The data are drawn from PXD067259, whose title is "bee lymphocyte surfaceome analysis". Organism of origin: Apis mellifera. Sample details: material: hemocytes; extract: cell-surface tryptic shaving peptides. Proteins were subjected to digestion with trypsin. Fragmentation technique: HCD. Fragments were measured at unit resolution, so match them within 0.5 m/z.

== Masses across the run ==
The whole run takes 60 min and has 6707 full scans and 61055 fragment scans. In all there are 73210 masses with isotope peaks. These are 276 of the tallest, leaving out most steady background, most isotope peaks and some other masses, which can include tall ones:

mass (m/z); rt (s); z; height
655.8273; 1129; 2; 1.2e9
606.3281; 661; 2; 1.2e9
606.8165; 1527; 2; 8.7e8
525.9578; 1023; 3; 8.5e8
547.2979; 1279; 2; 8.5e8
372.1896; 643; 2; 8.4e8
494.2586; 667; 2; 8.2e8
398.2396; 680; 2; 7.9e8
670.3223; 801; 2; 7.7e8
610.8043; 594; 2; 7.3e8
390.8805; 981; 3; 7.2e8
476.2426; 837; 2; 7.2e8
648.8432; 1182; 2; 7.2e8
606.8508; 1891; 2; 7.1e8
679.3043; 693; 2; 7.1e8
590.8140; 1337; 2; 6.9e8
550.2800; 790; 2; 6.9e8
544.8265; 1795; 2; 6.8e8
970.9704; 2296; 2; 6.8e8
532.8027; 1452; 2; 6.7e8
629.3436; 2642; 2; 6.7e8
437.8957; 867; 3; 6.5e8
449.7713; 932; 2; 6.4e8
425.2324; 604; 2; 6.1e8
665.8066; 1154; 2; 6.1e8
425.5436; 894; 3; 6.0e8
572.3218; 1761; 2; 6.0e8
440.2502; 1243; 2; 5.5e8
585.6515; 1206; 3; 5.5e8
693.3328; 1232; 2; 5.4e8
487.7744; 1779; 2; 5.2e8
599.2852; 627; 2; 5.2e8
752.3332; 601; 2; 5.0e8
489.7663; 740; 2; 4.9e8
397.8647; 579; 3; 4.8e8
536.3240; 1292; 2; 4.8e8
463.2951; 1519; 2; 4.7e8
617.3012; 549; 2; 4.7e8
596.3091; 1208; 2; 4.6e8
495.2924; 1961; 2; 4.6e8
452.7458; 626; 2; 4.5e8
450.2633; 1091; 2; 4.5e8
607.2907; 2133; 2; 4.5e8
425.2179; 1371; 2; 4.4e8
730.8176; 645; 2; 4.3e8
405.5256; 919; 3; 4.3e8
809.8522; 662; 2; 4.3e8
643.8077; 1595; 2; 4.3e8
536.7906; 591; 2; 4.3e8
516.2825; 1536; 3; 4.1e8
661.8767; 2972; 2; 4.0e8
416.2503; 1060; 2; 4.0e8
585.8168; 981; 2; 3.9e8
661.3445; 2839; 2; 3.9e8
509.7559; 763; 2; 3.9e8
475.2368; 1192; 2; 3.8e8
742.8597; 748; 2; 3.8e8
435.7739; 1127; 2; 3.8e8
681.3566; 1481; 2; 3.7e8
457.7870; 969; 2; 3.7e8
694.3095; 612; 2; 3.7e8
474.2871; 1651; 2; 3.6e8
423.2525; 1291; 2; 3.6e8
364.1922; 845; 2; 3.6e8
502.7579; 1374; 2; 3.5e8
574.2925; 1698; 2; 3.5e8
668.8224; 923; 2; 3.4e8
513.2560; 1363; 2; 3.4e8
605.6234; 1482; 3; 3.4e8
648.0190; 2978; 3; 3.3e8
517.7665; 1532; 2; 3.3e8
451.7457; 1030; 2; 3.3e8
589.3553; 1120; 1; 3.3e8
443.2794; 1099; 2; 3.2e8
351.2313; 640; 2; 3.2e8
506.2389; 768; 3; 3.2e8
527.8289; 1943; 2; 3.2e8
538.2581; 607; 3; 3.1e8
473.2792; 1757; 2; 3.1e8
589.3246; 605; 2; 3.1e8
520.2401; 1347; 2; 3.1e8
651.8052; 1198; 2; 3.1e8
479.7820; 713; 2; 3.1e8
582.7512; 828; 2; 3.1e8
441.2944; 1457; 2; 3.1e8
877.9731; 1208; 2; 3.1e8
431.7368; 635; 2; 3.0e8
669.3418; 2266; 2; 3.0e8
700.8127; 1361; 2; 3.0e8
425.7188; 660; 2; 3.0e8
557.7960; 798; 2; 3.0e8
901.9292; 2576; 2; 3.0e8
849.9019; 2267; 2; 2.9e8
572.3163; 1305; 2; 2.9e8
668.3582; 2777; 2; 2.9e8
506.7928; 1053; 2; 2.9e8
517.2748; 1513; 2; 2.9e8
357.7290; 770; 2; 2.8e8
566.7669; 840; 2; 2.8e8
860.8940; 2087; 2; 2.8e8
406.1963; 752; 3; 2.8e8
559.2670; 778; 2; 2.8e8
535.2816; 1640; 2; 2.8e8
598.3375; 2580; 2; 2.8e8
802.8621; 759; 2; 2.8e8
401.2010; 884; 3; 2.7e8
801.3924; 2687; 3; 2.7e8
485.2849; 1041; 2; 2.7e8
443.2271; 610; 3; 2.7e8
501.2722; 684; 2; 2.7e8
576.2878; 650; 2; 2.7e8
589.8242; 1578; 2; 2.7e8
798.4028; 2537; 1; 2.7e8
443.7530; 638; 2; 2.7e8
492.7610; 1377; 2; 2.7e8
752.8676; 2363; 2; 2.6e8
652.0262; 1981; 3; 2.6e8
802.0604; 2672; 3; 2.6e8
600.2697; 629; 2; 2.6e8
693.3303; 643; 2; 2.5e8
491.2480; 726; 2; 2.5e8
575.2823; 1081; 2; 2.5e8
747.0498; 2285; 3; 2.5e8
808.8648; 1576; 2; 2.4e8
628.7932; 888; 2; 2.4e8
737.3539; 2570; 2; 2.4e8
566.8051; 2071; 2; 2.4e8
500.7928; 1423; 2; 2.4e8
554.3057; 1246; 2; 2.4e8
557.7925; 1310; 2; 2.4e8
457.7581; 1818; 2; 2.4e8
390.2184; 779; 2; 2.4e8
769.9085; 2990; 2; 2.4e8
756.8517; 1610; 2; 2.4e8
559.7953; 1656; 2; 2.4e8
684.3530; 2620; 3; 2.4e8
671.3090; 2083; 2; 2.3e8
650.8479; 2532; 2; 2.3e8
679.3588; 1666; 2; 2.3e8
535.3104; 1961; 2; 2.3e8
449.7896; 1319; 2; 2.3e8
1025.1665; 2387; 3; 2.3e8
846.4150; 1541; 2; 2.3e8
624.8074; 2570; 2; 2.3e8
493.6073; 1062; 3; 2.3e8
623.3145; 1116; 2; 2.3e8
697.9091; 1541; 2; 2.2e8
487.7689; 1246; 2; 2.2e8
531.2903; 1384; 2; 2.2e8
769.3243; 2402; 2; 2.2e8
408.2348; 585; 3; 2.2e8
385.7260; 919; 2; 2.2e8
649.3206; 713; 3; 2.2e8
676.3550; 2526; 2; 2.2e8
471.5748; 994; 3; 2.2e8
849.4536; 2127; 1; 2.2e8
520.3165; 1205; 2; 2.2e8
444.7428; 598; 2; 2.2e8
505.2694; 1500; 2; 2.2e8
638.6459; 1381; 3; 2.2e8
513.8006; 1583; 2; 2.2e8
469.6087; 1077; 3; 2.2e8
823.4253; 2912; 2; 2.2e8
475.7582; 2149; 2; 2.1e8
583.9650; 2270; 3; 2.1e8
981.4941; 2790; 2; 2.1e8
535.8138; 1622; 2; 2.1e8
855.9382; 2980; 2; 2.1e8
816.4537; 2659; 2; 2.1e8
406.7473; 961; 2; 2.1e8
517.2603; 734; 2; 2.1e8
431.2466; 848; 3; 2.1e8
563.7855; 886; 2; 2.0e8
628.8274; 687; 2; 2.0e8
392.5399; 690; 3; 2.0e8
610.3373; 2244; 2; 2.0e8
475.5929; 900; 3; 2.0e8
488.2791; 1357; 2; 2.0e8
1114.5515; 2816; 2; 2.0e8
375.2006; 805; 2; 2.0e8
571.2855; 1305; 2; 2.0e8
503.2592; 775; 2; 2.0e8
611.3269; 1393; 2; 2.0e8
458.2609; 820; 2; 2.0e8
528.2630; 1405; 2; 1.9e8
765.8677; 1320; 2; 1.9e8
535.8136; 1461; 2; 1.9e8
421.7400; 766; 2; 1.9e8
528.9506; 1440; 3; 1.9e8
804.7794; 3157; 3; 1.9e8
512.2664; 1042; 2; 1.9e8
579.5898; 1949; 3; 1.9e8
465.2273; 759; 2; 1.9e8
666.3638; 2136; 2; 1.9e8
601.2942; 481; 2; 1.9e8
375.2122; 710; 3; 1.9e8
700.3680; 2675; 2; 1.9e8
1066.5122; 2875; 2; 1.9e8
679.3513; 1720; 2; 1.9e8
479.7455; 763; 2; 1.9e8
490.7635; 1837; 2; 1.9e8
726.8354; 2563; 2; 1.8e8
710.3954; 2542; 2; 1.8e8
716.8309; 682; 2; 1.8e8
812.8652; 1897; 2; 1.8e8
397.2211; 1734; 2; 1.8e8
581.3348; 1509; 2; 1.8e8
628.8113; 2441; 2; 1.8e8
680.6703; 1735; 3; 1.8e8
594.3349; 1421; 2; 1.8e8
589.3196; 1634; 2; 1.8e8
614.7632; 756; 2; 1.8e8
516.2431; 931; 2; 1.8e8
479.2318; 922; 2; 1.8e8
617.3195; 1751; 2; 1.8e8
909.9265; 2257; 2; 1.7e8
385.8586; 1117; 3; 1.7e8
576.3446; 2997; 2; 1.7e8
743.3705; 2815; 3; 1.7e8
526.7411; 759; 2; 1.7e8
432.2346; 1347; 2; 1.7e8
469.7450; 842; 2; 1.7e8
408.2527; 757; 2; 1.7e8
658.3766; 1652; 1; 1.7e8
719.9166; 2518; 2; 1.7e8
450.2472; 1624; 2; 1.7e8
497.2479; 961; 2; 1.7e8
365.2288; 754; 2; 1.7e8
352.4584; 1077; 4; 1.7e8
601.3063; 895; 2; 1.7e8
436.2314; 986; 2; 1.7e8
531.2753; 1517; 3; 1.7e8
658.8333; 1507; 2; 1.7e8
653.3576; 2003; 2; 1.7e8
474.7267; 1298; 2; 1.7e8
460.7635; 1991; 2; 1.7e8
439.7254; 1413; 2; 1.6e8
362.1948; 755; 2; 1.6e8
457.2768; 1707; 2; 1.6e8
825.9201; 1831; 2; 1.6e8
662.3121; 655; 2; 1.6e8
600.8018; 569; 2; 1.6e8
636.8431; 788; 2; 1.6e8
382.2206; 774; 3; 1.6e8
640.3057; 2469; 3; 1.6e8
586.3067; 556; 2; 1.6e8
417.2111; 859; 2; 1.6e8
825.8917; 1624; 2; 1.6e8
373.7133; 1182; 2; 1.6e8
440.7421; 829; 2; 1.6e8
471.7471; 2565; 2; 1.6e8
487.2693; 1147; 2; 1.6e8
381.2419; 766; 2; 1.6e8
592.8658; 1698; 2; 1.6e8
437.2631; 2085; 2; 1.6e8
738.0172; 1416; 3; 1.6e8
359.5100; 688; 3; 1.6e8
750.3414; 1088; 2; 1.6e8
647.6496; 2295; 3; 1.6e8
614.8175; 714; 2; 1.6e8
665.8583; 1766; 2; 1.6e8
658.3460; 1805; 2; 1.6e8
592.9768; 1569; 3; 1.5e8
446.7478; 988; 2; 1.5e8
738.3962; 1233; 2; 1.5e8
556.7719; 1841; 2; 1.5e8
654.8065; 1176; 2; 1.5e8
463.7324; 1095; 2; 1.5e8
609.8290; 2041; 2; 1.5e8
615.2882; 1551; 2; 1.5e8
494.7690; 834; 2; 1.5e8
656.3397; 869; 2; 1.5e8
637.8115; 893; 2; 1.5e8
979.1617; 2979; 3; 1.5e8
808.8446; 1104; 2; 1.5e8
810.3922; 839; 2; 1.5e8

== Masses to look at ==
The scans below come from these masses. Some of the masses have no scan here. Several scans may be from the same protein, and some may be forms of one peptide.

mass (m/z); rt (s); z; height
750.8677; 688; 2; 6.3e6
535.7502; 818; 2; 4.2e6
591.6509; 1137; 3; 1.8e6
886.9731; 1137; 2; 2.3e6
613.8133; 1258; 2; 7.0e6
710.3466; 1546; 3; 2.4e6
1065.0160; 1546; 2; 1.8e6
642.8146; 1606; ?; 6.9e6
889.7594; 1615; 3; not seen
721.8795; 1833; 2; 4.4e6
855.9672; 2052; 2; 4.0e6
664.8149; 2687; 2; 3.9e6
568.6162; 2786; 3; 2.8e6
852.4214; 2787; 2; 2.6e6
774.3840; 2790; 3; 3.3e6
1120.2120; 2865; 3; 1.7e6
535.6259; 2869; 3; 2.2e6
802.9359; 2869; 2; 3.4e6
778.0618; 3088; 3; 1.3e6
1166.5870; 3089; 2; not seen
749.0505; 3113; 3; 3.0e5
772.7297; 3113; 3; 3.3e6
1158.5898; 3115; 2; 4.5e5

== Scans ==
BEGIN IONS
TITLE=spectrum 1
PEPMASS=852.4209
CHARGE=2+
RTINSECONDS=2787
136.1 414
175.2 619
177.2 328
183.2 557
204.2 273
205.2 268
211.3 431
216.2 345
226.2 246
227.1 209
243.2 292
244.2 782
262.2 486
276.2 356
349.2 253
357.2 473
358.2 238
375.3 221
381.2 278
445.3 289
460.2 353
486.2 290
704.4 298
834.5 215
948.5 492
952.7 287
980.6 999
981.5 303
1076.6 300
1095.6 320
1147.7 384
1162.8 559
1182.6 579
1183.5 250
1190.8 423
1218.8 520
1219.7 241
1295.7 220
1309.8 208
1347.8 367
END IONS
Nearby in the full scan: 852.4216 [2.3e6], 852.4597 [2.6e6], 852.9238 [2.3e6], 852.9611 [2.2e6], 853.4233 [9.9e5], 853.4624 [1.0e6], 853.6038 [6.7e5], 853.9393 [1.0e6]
Likeliest peptide: NELEAAQNFLEQAAR
Assignment confidence: 99%
Marked peaks: y1 at 175.2, y4 at 445.3, y7 at 834.5, y8 at 948.5, y9 at 1076.6, y10 at 1147.7, y11 at 1218.8, y12 at 1347.8, b2 at 244.2, b3 at 357.2, b4 at 486.2, b2-H2O at 226.2, a2 at 216.2, y11+i at 1219.7

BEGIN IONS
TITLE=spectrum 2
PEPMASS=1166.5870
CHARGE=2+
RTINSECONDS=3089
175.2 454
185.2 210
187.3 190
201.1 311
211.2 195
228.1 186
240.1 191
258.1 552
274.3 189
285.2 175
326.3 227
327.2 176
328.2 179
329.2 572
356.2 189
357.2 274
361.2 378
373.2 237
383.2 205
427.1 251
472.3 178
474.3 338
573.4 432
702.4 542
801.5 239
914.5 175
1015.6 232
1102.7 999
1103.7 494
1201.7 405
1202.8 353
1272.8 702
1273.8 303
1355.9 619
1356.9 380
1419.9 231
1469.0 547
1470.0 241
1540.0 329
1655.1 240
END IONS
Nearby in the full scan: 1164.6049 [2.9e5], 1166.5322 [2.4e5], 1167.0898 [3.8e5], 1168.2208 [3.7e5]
Likeliest peptide: AEGVQEDALM[+15.9949]AVSTLVEVLGER
Assignment confidence: 99%
Marked peaks: y1 at 175.2, y3 at 361.2, y4 at 474.3, y5 at 573.4, y6 at 702.4, y7 at 801.5, y8 at 914.5, y9 at 1015.6, y10 at 1102.7, y11 at 1201.7, y12 at 1272.8, y13 at 1419.9, b2 at 201.1, b3 at 258.1, b4 at 357.2, b3-H2O at 240.1, a4 at 329.2, y10+i at 1103.7, y11+i at 1202.8, y12+i at 1273.8

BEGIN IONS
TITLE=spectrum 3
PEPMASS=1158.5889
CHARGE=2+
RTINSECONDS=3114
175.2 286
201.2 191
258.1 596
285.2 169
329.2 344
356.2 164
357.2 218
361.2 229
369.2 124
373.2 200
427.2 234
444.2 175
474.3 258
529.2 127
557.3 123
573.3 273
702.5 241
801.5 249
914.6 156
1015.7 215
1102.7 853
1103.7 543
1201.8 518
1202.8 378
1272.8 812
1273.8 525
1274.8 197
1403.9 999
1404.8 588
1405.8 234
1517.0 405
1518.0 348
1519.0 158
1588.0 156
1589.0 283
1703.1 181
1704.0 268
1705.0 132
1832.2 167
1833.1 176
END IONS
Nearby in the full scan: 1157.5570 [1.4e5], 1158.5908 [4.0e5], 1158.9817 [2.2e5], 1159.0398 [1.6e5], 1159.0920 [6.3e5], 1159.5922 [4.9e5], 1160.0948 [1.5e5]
Against scan 2, the neutral mass is about 16.00 Da lighter. Recurring here: that scan's y5, y6, y7, y8, y9, y10, y11 and y12. Shifted by that mass: that scan's y13 to 1403.9.
Likeliest peptide: AEGVQEDALMAVSTLVEVLGER
Assignment confidence: 99%
Marked peaks: y1 at 175.2, y3 at 361.2, y4 at 474.3, y5 at 573.3, y6 at 702.5, y7 at 801.5, y8 at 914.6, y9 at 1015.7, y10 at 1102.7, y11 at 1201.8, y12 at 1272.8, y13 at 1403.9, y14 at 1517.0, y15 at 1588.0, y16 at 1703.1, y17 at 1832.2, b2 at 201.2, b3 at 258.1, b4 at 357.2, a4 at 329.2, y10+i at 1103.7, y11+i at 1202.8, y12+i at 1273.8, y13+i at 1404.8, y14+i at 1518.0, y17+i at 1833.1

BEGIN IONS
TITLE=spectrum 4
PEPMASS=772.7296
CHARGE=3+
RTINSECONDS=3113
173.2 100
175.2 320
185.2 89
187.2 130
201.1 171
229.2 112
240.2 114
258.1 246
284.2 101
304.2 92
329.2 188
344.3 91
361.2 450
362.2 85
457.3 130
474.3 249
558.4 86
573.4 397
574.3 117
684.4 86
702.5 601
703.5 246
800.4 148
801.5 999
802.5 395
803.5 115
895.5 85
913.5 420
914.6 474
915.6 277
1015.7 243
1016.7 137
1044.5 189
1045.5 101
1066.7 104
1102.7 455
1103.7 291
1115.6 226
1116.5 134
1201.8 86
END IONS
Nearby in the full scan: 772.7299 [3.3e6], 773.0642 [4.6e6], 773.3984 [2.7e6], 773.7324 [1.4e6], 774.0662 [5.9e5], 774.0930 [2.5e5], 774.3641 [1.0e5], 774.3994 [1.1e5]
Same neutral mass as scan 3, in a different charge state and at about the same time. Shared peaks include that scan's y4, y5, y6, y7, y8, y9, y10 and y11.
Likeliest peptide: AEGVQEDALMAVSTLVEVLGER
Assignment confidence: 99%
Marked peaks: y1 at 175.2, y2 at 304.2, y3 at 361.2, y4 at 474.3, y5 at 573.4, y6 at 702.5, y7 at 801.5, y8 at 914.6, y9 at 1015.7, y10 at 1102.7, y11 at 1201.8, b2 at 201.1, b3 at 258.1, b8 at 800.4, b9 at 913.5, b10 at 1044.5, b11 at 1115.6, b11(2+) at 558.4, y3-NH3 at 344.3, y6-H2O at 684.4, b3-H2O at 240.2, b9-H2O at 895.5, a2 at 173.2, a4 at 329.2, y3+i at 362.2, y5+i at 574.3, y6+i at 703.5, y7+i at 802.5, y8+i at 915.6, y9+i at 1016.7, b10+i at 1045.5, y10+i at 1103.7, b11+i at 1116.5

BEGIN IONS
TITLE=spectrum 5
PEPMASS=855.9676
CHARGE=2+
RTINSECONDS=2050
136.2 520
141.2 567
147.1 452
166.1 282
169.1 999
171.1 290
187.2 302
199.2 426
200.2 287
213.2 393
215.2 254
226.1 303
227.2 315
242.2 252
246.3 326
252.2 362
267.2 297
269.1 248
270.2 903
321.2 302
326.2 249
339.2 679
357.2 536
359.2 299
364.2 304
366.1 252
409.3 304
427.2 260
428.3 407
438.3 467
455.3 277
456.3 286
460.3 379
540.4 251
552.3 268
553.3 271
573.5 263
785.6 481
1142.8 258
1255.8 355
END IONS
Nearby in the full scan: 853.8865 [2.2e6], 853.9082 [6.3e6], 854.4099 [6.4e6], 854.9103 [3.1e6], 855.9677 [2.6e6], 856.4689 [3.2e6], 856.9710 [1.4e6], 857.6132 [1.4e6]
Likeliest peptide: PATSVLENNPDITIVK
Assignment confidence: 99%
Marked peaks: y1 at 147.1, y2 at 246.3, y3 at 359.2, y4 at 460.3, y5 at 573.5, y7 at 785.6, y10 at 1142.8, y11 at 1255.8, b2 at 169.1, b3 at 270.2, b4 at 357.2, b5 at 456.3, b3-H2O at 252.2, b4-H2O at 339.2, b5-H2O at 438.3, a2 at 141.2, a3 at 242.2, a5 at 428.3

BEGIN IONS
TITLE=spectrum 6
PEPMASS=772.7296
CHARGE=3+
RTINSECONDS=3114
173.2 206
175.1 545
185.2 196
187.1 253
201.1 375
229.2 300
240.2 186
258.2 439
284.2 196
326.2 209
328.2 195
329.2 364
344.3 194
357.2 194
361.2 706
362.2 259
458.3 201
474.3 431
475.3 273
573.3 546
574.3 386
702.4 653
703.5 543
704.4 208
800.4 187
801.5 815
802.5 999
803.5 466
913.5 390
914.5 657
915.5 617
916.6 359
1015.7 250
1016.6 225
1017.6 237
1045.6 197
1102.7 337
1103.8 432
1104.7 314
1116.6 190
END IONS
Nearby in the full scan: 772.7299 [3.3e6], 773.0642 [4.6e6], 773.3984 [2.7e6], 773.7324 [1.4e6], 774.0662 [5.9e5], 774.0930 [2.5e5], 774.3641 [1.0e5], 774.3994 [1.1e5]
The same precursor as scan 4 and at about the same time. Shared peaks include scan 4's y3, y4, y5, y6, y7, y8, y9 and y10.
Likeliest peptide: AEGVQEDALMAVSTLVEVLGER
Assignment confidence: 99%
Marked peaks: y1 at 175.1, y3 at 361.2, y4 at 474.3, y5 at 573.3, y6 at 702.4, y7 at 801.5, y8 at 914.5, y9 at 1015.7, y10 at 1102.7, b2 at 201.1, b3 at 258.2, b4 at 357.2, b8 at 800.4, b9 at 913.5, y3-NH3 at 344.3, b3-H2O at 240.2, a2 at 173.2

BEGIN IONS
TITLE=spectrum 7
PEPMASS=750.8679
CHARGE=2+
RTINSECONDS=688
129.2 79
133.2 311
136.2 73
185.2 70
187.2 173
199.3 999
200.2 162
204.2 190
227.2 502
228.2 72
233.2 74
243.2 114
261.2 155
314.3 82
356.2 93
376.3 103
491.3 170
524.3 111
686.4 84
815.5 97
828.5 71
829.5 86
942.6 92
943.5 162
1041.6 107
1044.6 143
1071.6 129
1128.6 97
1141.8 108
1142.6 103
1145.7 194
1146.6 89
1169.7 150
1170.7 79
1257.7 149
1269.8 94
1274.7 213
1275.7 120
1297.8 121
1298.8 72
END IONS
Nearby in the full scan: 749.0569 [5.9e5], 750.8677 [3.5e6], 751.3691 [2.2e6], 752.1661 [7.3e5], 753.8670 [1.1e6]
Likeliest peptide: LLETTDRPDGAQAN
Assignment confidence: 99%
Marked peaks: y1 at 133.2, y2 at 204.2, y8 at 828.5, y9 at 943.5, y10 at 1044.6, y11 at 1145.7, y12 at 1274.7, b2 at 227.2, b3 at 356.2, b7 at 829.5, b9 at 1041.6, b11 at 1169.7, b12 at 1297.8, y2-NH3 at 187.2, y3-H2O at 314.3, y11-NH3 at 1128.6, y12-NH3 at 1257.7, a2 at 199.3, a12 at 1269.8, y11+i at 1146.6, b11+i at 1170.7, y12+i at 1275.7, b12+i at 1298.8

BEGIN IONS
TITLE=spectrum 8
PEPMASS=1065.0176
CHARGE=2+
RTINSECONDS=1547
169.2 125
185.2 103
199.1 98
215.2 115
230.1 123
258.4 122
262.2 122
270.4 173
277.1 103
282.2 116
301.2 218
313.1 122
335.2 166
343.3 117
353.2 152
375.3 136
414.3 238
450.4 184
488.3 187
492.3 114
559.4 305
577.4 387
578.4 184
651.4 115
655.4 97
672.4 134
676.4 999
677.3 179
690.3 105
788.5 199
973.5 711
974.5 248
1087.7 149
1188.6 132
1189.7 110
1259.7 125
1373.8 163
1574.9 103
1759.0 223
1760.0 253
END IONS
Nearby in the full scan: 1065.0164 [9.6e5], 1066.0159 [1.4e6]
Likeliest peptide: APTTPSNSNATNPSIPEQFR
Assignment confidence: 99%
Marked peaks: y5 at 676.4, y8 at 973.5, y9 at 1087.7, y10 at 1188.6, y11 at 1259.7, y12 at 1373.8, y14 at 1574.9, y16 at 1759.0, b2 at 169.2, b3 at 270.4, b4-H2O at 353.2, b7-H2O at 651.4, a4 at 343.3, y3 or b5-H2O at 450.4, y5+i at 677.3, y8+i at 974.5, y10+i at 1189.7, y16+i at 1760.0

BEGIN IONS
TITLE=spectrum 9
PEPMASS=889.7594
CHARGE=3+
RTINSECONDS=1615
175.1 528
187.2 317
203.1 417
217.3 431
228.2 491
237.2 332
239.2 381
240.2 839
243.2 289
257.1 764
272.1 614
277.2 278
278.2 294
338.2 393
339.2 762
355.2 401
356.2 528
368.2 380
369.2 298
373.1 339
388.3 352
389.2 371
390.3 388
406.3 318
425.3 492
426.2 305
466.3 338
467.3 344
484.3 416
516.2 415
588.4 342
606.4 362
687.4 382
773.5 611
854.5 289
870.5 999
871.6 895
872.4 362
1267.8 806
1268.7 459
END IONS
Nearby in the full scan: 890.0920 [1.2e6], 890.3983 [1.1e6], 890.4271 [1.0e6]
Likeliest peptide: SDSTQNDLGNSGHSPGAATPGVETVLR
Assignment confidence: 60%
Alternatives: something unlisted (confidence 40%)
Marked peaks: y1 at 175.1, y7 at 773.5, y8 at 870.5, y13 at 1267.8, b2 at 203.1, b3-H2O at 272.1, b4-H2O at 373.1, y13+i at 1268.7

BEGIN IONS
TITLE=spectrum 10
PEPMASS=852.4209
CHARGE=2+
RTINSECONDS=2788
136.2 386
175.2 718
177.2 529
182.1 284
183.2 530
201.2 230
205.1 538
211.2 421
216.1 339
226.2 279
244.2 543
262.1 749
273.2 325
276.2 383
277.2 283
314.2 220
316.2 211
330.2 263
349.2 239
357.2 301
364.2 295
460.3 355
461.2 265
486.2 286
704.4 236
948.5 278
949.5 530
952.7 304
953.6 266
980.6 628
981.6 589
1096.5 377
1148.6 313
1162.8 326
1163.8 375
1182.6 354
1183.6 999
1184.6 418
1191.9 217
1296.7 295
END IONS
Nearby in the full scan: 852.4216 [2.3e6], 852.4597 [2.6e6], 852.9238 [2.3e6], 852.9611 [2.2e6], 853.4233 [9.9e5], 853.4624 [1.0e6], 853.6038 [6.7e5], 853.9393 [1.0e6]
Same precursor as scan 1 and at about the same time. The peaks in common include that scan's b2, b3, b4, y1 and y8.
Likeliest peptide: NELEAAQNFLEQAAR
Assignment confidence: 90%
Marked peaks: y1 at 175.2, y8 at 948.5, b2 at 244.2, b3 at 357.2, b4 at 486.2, b2-H2O at 226.2, a2 at 216.1

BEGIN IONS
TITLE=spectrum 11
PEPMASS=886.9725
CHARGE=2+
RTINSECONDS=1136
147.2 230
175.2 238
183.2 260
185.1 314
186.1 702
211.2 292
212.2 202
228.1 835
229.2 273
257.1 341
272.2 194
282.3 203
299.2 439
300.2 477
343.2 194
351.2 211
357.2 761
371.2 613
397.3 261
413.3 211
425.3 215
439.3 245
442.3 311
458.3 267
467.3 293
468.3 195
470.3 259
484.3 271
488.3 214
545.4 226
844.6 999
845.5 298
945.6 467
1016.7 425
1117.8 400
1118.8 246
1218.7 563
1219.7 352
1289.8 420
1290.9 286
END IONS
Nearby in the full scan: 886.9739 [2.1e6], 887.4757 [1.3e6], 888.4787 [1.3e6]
Likeliest peptide: INANAATTATPTTSTPIK
Assignment confidence: 99%
Marked peaks: y1 at 147.2, y3 at 357.2, y4 at 458.3, y5 at 545.4, y8 at 844.6, y9 at 945.6, y10 at 1016.7, y11 at 1117.8, y12 at 1218.7, y13 at 1289.8, b2 at 228.1, b3 at 299.2, b4 at 413.3, b5 at 484.3, b2-NH3 at 211.2, b3-NH3 at 282.3, b5-NH3 at 467.3, y8+i at 845.5, y11+i at 1118.8, y12+i at 1219.7, y13+i at 1290.9

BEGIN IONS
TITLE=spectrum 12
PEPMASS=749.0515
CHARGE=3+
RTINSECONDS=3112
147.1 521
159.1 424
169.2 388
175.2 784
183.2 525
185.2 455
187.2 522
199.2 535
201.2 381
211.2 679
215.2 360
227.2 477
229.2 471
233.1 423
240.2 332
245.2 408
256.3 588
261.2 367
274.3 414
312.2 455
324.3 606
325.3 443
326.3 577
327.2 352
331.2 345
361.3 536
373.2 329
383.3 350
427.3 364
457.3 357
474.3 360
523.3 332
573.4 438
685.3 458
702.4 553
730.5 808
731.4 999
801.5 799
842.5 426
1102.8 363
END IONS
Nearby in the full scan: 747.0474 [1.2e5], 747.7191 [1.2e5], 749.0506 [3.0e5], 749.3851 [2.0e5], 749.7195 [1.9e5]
Against scan 3, this peptide measures about 71.03 Da lighter. The peaks in common include scan 3's y1, y3, y4, y5, y6, y7 and y10. Shifted by that mass: scan 3's b3 to 187.2 (b2 here).
Likeliest peptide: EGVQEDALMAVSTLVEVLGER
Assignment confidence: 99%
Marked peaks: y1 at 175.2, y3 at 361.3, y4 at 474.3, y5 at 573.4, y6 at 702.4, y7 at 801.5, y10 at 1102.8, b2 at 187.2, b8 at 842.5, a2 at 159.1

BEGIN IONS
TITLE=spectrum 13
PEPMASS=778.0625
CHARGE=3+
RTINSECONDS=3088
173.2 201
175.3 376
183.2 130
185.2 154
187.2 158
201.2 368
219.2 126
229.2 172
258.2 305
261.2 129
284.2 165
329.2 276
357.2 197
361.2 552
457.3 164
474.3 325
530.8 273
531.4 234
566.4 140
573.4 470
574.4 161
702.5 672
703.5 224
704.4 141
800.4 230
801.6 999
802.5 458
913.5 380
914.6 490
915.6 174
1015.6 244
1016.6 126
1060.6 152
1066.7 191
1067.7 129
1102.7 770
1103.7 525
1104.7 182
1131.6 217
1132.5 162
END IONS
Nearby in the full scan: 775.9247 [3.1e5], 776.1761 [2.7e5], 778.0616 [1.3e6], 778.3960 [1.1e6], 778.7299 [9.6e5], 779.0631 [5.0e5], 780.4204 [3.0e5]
Same neutral mass as scan 2, at another charge and at about the same time. The peaks in common include scan 2's y3, y4, y5, y6, y7, y8, y9 and y10.
Likeliest peptide: AEGVQEDALM[+15.9949]AVSTLVEVLGER
Assignment confidence: 99%
Marked peaks: y1 at 175.3, y3 at 361.2, y4 at 474.3, y5 at 573.4, y6 at 702.5, y7 at 801.6, y8 at 914.6, y9 at 1015.6, y10 at 1102.7, y20(2+) at 1066.7, b2 at 201.2, b3 at 258.2, b4 at 357.2, b8 at 800.4, b9 at 913.5, b10 at 1060.6, b10(2+) at 530.8, b11(2+) at 566.4, b2-H2O at 183.2, a2 at 173.2, a4 at 329.2, y5+i at 574.4, y6+i at 703.5, y8+i at 915.6, y9+i at 1016.6, y10+i at 1103.7

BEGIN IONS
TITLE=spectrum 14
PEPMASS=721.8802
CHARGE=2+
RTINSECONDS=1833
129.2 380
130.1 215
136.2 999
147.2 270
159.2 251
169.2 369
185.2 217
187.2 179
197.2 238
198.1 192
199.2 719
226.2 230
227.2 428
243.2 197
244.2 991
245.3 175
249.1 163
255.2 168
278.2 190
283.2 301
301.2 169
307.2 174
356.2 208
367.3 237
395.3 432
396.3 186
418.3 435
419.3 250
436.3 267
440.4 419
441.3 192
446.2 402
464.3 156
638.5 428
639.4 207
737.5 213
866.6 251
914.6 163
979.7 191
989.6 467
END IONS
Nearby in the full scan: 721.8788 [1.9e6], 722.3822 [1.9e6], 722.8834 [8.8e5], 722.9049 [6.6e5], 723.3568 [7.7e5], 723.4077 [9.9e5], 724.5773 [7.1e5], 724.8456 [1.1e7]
Likeliest peptide: EGGGYIEVPTPVPK
Assignment confidence: 99%
Marked peaks: y1 at 147.2, y4 at 440.4, y6 at 638.5, y7 at 737.5, y8 at 866.6, y9 at 979.7, b2 at 187.2, b4 at 301.2, b5 at 464.3, y1-H2O at 129.2, b2-H2O at 169.2, b4-H2O at 283.2, b5-H2O at 446.2, a2 at 159.2, a5 at 436.3, y2-H2O or b3-H2O at 226.2, y2 or b3 at 244.2, immonium Y at 136.2, y6+i at 639.4

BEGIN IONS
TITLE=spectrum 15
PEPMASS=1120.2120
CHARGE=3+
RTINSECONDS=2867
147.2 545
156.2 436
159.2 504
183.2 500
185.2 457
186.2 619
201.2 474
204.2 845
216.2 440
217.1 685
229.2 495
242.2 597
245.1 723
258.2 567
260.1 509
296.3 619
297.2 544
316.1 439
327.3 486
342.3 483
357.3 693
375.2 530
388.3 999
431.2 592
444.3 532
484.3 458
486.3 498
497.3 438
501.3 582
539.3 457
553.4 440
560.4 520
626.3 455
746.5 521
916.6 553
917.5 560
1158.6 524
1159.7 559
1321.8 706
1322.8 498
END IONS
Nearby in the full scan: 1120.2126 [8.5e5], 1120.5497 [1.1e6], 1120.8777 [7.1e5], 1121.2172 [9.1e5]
Likeliest peptide: ISLAGDLSVASGAIDGNNETAENNESVNDILQK
Assignment confidence: 60%
Alternatives: something unlisted (confidence 40%)
Marked peaks: y1 at 147.2, y3 at 388.3, y4 at 501.3, y8 at 916.6, y10 at 1159.7, b2 at 201.2, b2-H2O at 183.2, b3-H2O at 296.3

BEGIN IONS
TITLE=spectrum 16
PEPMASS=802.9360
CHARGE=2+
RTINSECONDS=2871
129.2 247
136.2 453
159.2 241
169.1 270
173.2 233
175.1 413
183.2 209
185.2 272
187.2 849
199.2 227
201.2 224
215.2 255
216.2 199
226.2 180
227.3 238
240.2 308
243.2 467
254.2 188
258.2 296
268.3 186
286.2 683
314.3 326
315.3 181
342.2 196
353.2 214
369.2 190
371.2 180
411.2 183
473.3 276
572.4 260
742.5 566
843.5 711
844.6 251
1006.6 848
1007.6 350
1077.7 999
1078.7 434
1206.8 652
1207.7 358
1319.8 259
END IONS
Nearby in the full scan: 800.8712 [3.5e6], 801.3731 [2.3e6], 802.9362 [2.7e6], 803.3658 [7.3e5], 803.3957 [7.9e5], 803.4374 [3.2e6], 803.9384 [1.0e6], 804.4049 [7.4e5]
Likeliest peptide: EGVLEAYTGIVQGLR
Assignment confidence: 99%
Marked peaks: y1 at 175.1, y4 at 473.3, y5 at 572.4, y7 at 742.5, y8 at 843.5, y9 at 1006.6, y10 at 1077.7, y11 at 1206.8, y12 at 1319.8, b2 at 187.2, b3 at 286.2, b2-H2O at 169.1, b3-H2O at 268.3, a2 at 159.2, a3 at 258.2, a4 at 371.2, immonium Y at 136.2, y8+i at 844.6, y9+i at 1007.6, y10+i at 1078.7, y11+i at 1207.7

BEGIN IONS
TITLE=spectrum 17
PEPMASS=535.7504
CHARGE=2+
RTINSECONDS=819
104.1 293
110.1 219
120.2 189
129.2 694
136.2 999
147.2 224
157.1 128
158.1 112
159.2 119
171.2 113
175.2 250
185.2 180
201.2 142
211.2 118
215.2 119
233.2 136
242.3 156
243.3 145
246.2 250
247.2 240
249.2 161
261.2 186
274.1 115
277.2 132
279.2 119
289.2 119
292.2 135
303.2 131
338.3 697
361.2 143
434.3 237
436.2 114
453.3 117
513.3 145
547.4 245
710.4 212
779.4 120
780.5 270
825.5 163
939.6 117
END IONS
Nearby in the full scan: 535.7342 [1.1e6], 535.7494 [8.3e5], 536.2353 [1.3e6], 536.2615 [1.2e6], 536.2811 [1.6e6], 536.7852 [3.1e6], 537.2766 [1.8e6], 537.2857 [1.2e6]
Likeliest peptide: MNDYLTTGR
Assignment confidence: 95%
Marked peaks: y1 at 175.2, y4 at 434.3, y5 at 547.4, y6 at 710.4, y7 at 825.5, y8 at 939.6, b2 at 246.2, b3 at 361.2, y1-H2O at 157.1, y2-NH3 at 215.2, immonium Y at 136.2

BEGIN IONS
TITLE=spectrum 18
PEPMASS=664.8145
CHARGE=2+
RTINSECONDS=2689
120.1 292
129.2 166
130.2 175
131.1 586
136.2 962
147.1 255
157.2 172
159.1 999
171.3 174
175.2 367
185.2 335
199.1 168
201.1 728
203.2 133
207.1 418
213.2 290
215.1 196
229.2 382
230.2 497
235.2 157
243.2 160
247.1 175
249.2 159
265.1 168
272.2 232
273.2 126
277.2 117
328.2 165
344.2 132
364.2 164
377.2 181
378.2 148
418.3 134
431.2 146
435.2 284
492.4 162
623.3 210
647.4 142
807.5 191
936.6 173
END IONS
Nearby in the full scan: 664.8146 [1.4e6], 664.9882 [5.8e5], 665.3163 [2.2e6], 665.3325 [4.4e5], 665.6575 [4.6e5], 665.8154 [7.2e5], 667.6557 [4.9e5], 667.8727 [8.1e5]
Likeliest peptide: SAAYEALMDMVK
Assignment confidence: 99%
Marked peaks: y1 at 147.1, y3 at 377.2, y4 at 492.4, y5 at 623.3, y7 at 807.5, y8 at 936.6, b2 at 159.1, b3 at 230.2, y1-H2O at 129.2, y1-NH3 at 130.2, y2-NH3 at 229.2, a2 at 131.1, immonium Y at 136.2

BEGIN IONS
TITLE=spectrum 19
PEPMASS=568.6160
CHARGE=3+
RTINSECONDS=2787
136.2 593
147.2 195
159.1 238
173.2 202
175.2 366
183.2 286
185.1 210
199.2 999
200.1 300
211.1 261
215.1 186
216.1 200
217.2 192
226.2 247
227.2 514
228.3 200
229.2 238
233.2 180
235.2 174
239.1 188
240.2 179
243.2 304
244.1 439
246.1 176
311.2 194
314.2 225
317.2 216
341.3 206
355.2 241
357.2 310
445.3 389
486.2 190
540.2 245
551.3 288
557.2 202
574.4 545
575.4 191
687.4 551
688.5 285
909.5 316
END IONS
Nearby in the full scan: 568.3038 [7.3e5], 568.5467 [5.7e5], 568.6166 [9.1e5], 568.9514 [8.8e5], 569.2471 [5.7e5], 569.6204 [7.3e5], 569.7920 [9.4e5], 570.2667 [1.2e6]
Same neutral mass as scan 1, at another charge and at about the same time. Shared peaks include that scan's b2, b3, b4, y1 and y4.
Likeliest peptide: NELEAAQNFLEQAAR
Assignment confidence: 99%
Marked peaks: y1 at 175.2, y2 at 246.1, y3 at 317.2, y3(2+) at 159.1, y4 at 445.3, y5 at 574.4, y6 at 687.4, b2 at 244.1, b3 at 357.2, b4 at 486.2, y2-NH3 at 229.2, b2-H2O at 226.2, a2 at 216.1, y5+i at 575.4, y6+i at 688.5

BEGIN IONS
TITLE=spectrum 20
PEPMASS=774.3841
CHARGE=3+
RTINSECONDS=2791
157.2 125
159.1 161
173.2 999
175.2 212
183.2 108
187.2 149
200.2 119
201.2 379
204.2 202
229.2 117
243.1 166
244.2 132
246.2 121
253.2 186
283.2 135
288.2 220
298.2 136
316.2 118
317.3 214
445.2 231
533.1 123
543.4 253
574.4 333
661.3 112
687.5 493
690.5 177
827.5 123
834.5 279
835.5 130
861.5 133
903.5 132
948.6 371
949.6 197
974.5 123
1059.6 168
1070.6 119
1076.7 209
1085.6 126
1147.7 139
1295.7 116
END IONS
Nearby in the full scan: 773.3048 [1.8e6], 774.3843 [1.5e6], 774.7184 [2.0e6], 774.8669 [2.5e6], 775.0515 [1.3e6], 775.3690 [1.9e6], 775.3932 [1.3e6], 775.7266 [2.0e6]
Compared with scan 1, this peptide measures about 617.30 Da heavier. Recurring here: scan 1's y1, y4, y7, y8, y9 and y10. Moved by the same mass: that scan's b2 to 861.5 (b8 here), b3 to 974.5 (b9 here).
Likeliest peptide: TVSSDKNELEAAQNFLEQAAR
Assignment confidence: 99%
Marked peaks: y1 at 175.2, y2 at 246.2, y3 at 317.3, y3(2+) at 159.1, y4 at 445.2, y5 at 574.4, y6 at 687.5, y7 at 834.5, y8 at 948.6, y9 at 1076.7, y10 at 1147.7, b2 at 201.2, b3 at 288.2, b8 at 861.5, b9 at 974.5, y1-H2O at 157.2, y2-NH3 at 229.2, y9-NH3 at 1059.6, b2-H2O at 183.2, b10-H2O at 1085.6, b10-H2O(2+) at 543.4, a2 at 173.2, y7+i at 835.5, y8+i at 949.6

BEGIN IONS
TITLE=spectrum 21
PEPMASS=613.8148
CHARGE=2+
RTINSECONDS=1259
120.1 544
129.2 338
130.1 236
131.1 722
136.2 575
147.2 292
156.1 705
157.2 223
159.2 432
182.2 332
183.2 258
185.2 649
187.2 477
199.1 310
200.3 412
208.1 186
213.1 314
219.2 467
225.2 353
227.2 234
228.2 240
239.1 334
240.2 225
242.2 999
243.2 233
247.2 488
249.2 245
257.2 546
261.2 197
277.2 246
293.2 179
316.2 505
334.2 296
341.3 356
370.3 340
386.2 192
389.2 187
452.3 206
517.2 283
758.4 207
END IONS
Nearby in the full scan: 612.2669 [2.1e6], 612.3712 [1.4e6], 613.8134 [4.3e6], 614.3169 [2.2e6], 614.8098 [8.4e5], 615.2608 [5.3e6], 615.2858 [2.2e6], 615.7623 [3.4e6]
Likeliest peptide: LQQVLQMETH
Assignment confidence: 99%
Marked peaks: y1 at 156.1, y2 at 257.2, y3 at 386.2, y4 at 517.2, y6 at 758.4, b2 at 242.2, b3 at 370.3, b2-NH3 at 225.2, b4-NH3 at 452.3

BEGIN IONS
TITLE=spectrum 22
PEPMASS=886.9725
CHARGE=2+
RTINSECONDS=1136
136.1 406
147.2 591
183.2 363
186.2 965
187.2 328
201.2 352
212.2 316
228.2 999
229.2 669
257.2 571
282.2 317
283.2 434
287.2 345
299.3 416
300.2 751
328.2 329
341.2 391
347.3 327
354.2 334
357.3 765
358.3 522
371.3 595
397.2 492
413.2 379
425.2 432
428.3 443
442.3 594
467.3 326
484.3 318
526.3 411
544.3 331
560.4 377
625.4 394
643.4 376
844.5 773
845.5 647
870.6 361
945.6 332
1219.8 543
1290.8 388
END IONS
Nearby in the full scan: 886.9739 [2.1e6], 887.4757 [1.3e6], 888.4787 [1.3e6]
Same precursor as scan 11 and at about the same time. Recurring here: scan 11's b2, b3, b4, b5, y1, y3, y8 and y9.
Likeliest peptide: INANAATTATPTTSTPIK
Assignment confidence: 90%
Marked peaks: y1 at 147.2, y3 at 357.3, y8 at 844.5, y9 at 945.6, b2 at 228.2, b3 at 299.3, b4 at 413.2, b5 at 484.3, b3-NH3 at 282.2

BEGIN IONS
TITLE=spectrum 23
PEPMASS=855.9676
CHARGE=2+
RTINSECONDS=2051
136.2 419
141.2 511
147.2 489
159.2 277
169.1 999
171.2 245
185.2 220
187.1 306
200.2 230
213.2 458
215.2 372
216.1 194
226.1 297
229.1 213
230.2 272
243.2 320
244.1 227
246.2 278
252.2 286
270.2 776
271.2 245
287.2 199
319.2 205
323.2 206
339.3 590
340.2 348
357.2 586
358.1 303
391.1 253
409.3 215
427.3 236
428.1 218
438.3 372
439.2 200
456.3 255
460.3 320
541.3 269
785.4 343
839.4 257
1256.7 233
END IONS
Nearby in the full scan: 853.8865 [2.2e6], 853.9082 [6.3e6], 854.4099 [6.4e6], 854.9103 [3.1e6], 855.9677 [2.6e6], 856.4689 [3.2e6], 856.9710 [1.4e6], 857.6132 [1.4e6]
The same precursor as scan 5 and at about the same time. Shared peaks include scan 5's b2, b3, b4, b5, y1, y2, y4 and y7.
Likeliest peptide: PATSVLENNPDITIVK
Assignment confidence: 99%
Marked peaks: y1 at 147.2, y2 at 246.2, y4 at 460.3, y7 at 785.4, b2 at 169.1, b3 at 270.2, b4 at 357.2, b5 at 456.3, y2-NH3 at 229.1, b3-H2O at 252.2, b4-H2O at 339.3, b5-H2O at 438.3, a2 at 141.2, a6 at 541.3

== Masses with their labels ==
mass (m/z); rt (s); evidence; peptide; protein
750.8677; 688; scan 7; LLETTDRPDGAQAN; Importin subunit beta-1 isoform X1 (A0A7M7GQZ3)
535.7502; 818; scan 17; MNDYLTTGR; Uncharacterized protein LOC551432 isoform X1 (A0A7M7M0T7)
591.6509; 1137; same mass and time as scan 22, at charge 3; INANAATTATPTTSTPIK; Uncharacterized protein LOC551432 isoform X1 (A0A7M7M0T7)
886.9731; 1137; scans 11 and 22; INANAATTATPTTSTPIK; Uncharacterized protein LOC551432 isoform X1 (A0A7M7M0T7)
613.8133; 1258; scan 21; LQQVLQMETH; Importin subunit beta-1 isoform X1 (A0A7M7GQZ3)
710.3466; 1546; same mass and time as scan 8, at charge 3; APTTPSNSNATNPSIPEQFR; Uncharacterized protein LOC551432 isoform X1 (A0A7M7M0T7)
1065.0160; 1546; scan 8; APTTPSNSNATNPSIPEQFR; Uncharacterized protein LOC551432 isoform X1 (A0A7M7M0T7)
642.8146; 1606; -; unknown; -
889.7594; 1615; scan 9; SDSTQNDLGNSGHSPGAATPGVETVLR (uncertain); Uncharacterized protein LOC551432 isoform X1 (A0A7M7M0T7), if the peptide is right
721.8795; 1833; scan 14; EGGGYIEVPTPVPK; Uncharacterized protein LOC551432 isoform X1 (A0A7M7M0T7)
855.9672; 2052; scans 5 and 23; PATSVLENNPDITIVK; Uncharacterized protein LOC551432 isoform X1 (A0A7M7M0T7)
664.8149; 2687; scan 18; SAAYEALMDMVK; Importin subunit beta-1 isoform X1 (A0A7M7GQZ3)
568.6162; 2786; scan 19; NELEAAQNFLEQAAR; Importin subunit beta-1 isoform X1 (A0A7M7GQZ3)
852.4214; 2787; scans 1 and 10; NELEAAQNFLEQAAR; Importin subunit beta-1 isoform X1 (A0A7M7GQZ3)
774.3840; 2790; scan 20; TVSSDKNELEAAQNFLEQAAR; Importin subunit beta-1 isoform X1 (A0A7M7GQZ3)
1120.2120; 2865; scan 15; ISLAGDLSVASGAIDGNNETAENNESVNDILQK (uncertain); Uncharacterized protein LOC551432 isoform X1 (A0A7M7M0T7), if the peptide is right
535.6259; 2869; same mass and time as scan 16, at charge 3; EGVLEAYTGIVQGLR; Importin subunit beta-1 isoform X1 (A0A7M7GQZ3)
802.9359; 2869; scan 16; EGVLEAYTGIVQGLR; Importin subunit beta-1 isoform X1 (A0A7M7GQZ3)
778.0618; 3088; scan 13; AEGVQEDALM[+15.9949]AVSTLVEVLGER; Importin subunit beta-1 isoform X1 (A0A7M7GQZ3)
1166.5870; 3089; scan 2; AEGVQEDALM[+15.9949]AVSTLVEVLGER; Importin subunit beta-1 isoform X1 (A0A7M7GQZ3)
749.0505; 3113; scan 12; EGVQEDALMAVSTLVEVLGER; Importin subunit beta-1 isoform X1 (A0A7M7GQZ3)
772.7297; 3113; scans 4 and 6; AEGVQEDALMAVSTLVEVLGER; Importin subunit beta-1 isoform X1 (A0A7M7GQZ3)
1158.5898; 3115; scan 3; AEGVQEDALMAVSTLVEVLGER; Importin subunit beta-1 isoform X1 (A0A7M7GQZ3)

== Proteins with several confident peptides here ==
- Scans 1, 2, 3, 4, 6, 7, 10, 12, 13, 16, 18, 19, 20 and 21: 8 peptides of Importin subunit beta-1 isoform X1 (LOC410447, A0A7M7GQZ3). These scans cover residues 17-37, 516-529, 532-543, 564-573, 628-649 and 770-784 of its 906 residues.
- Scans 5, 8, 11, 14, 17, 22 and 23: 5 peptides of Uncharacterized protein LOC551432 isoform X1 (LOC551432, A0A7M7M0T7). These scans cover residues 272-291, 296-304, 442-459 and 461-490 of its 551 residues. Scans 9 and 15 may belong here too.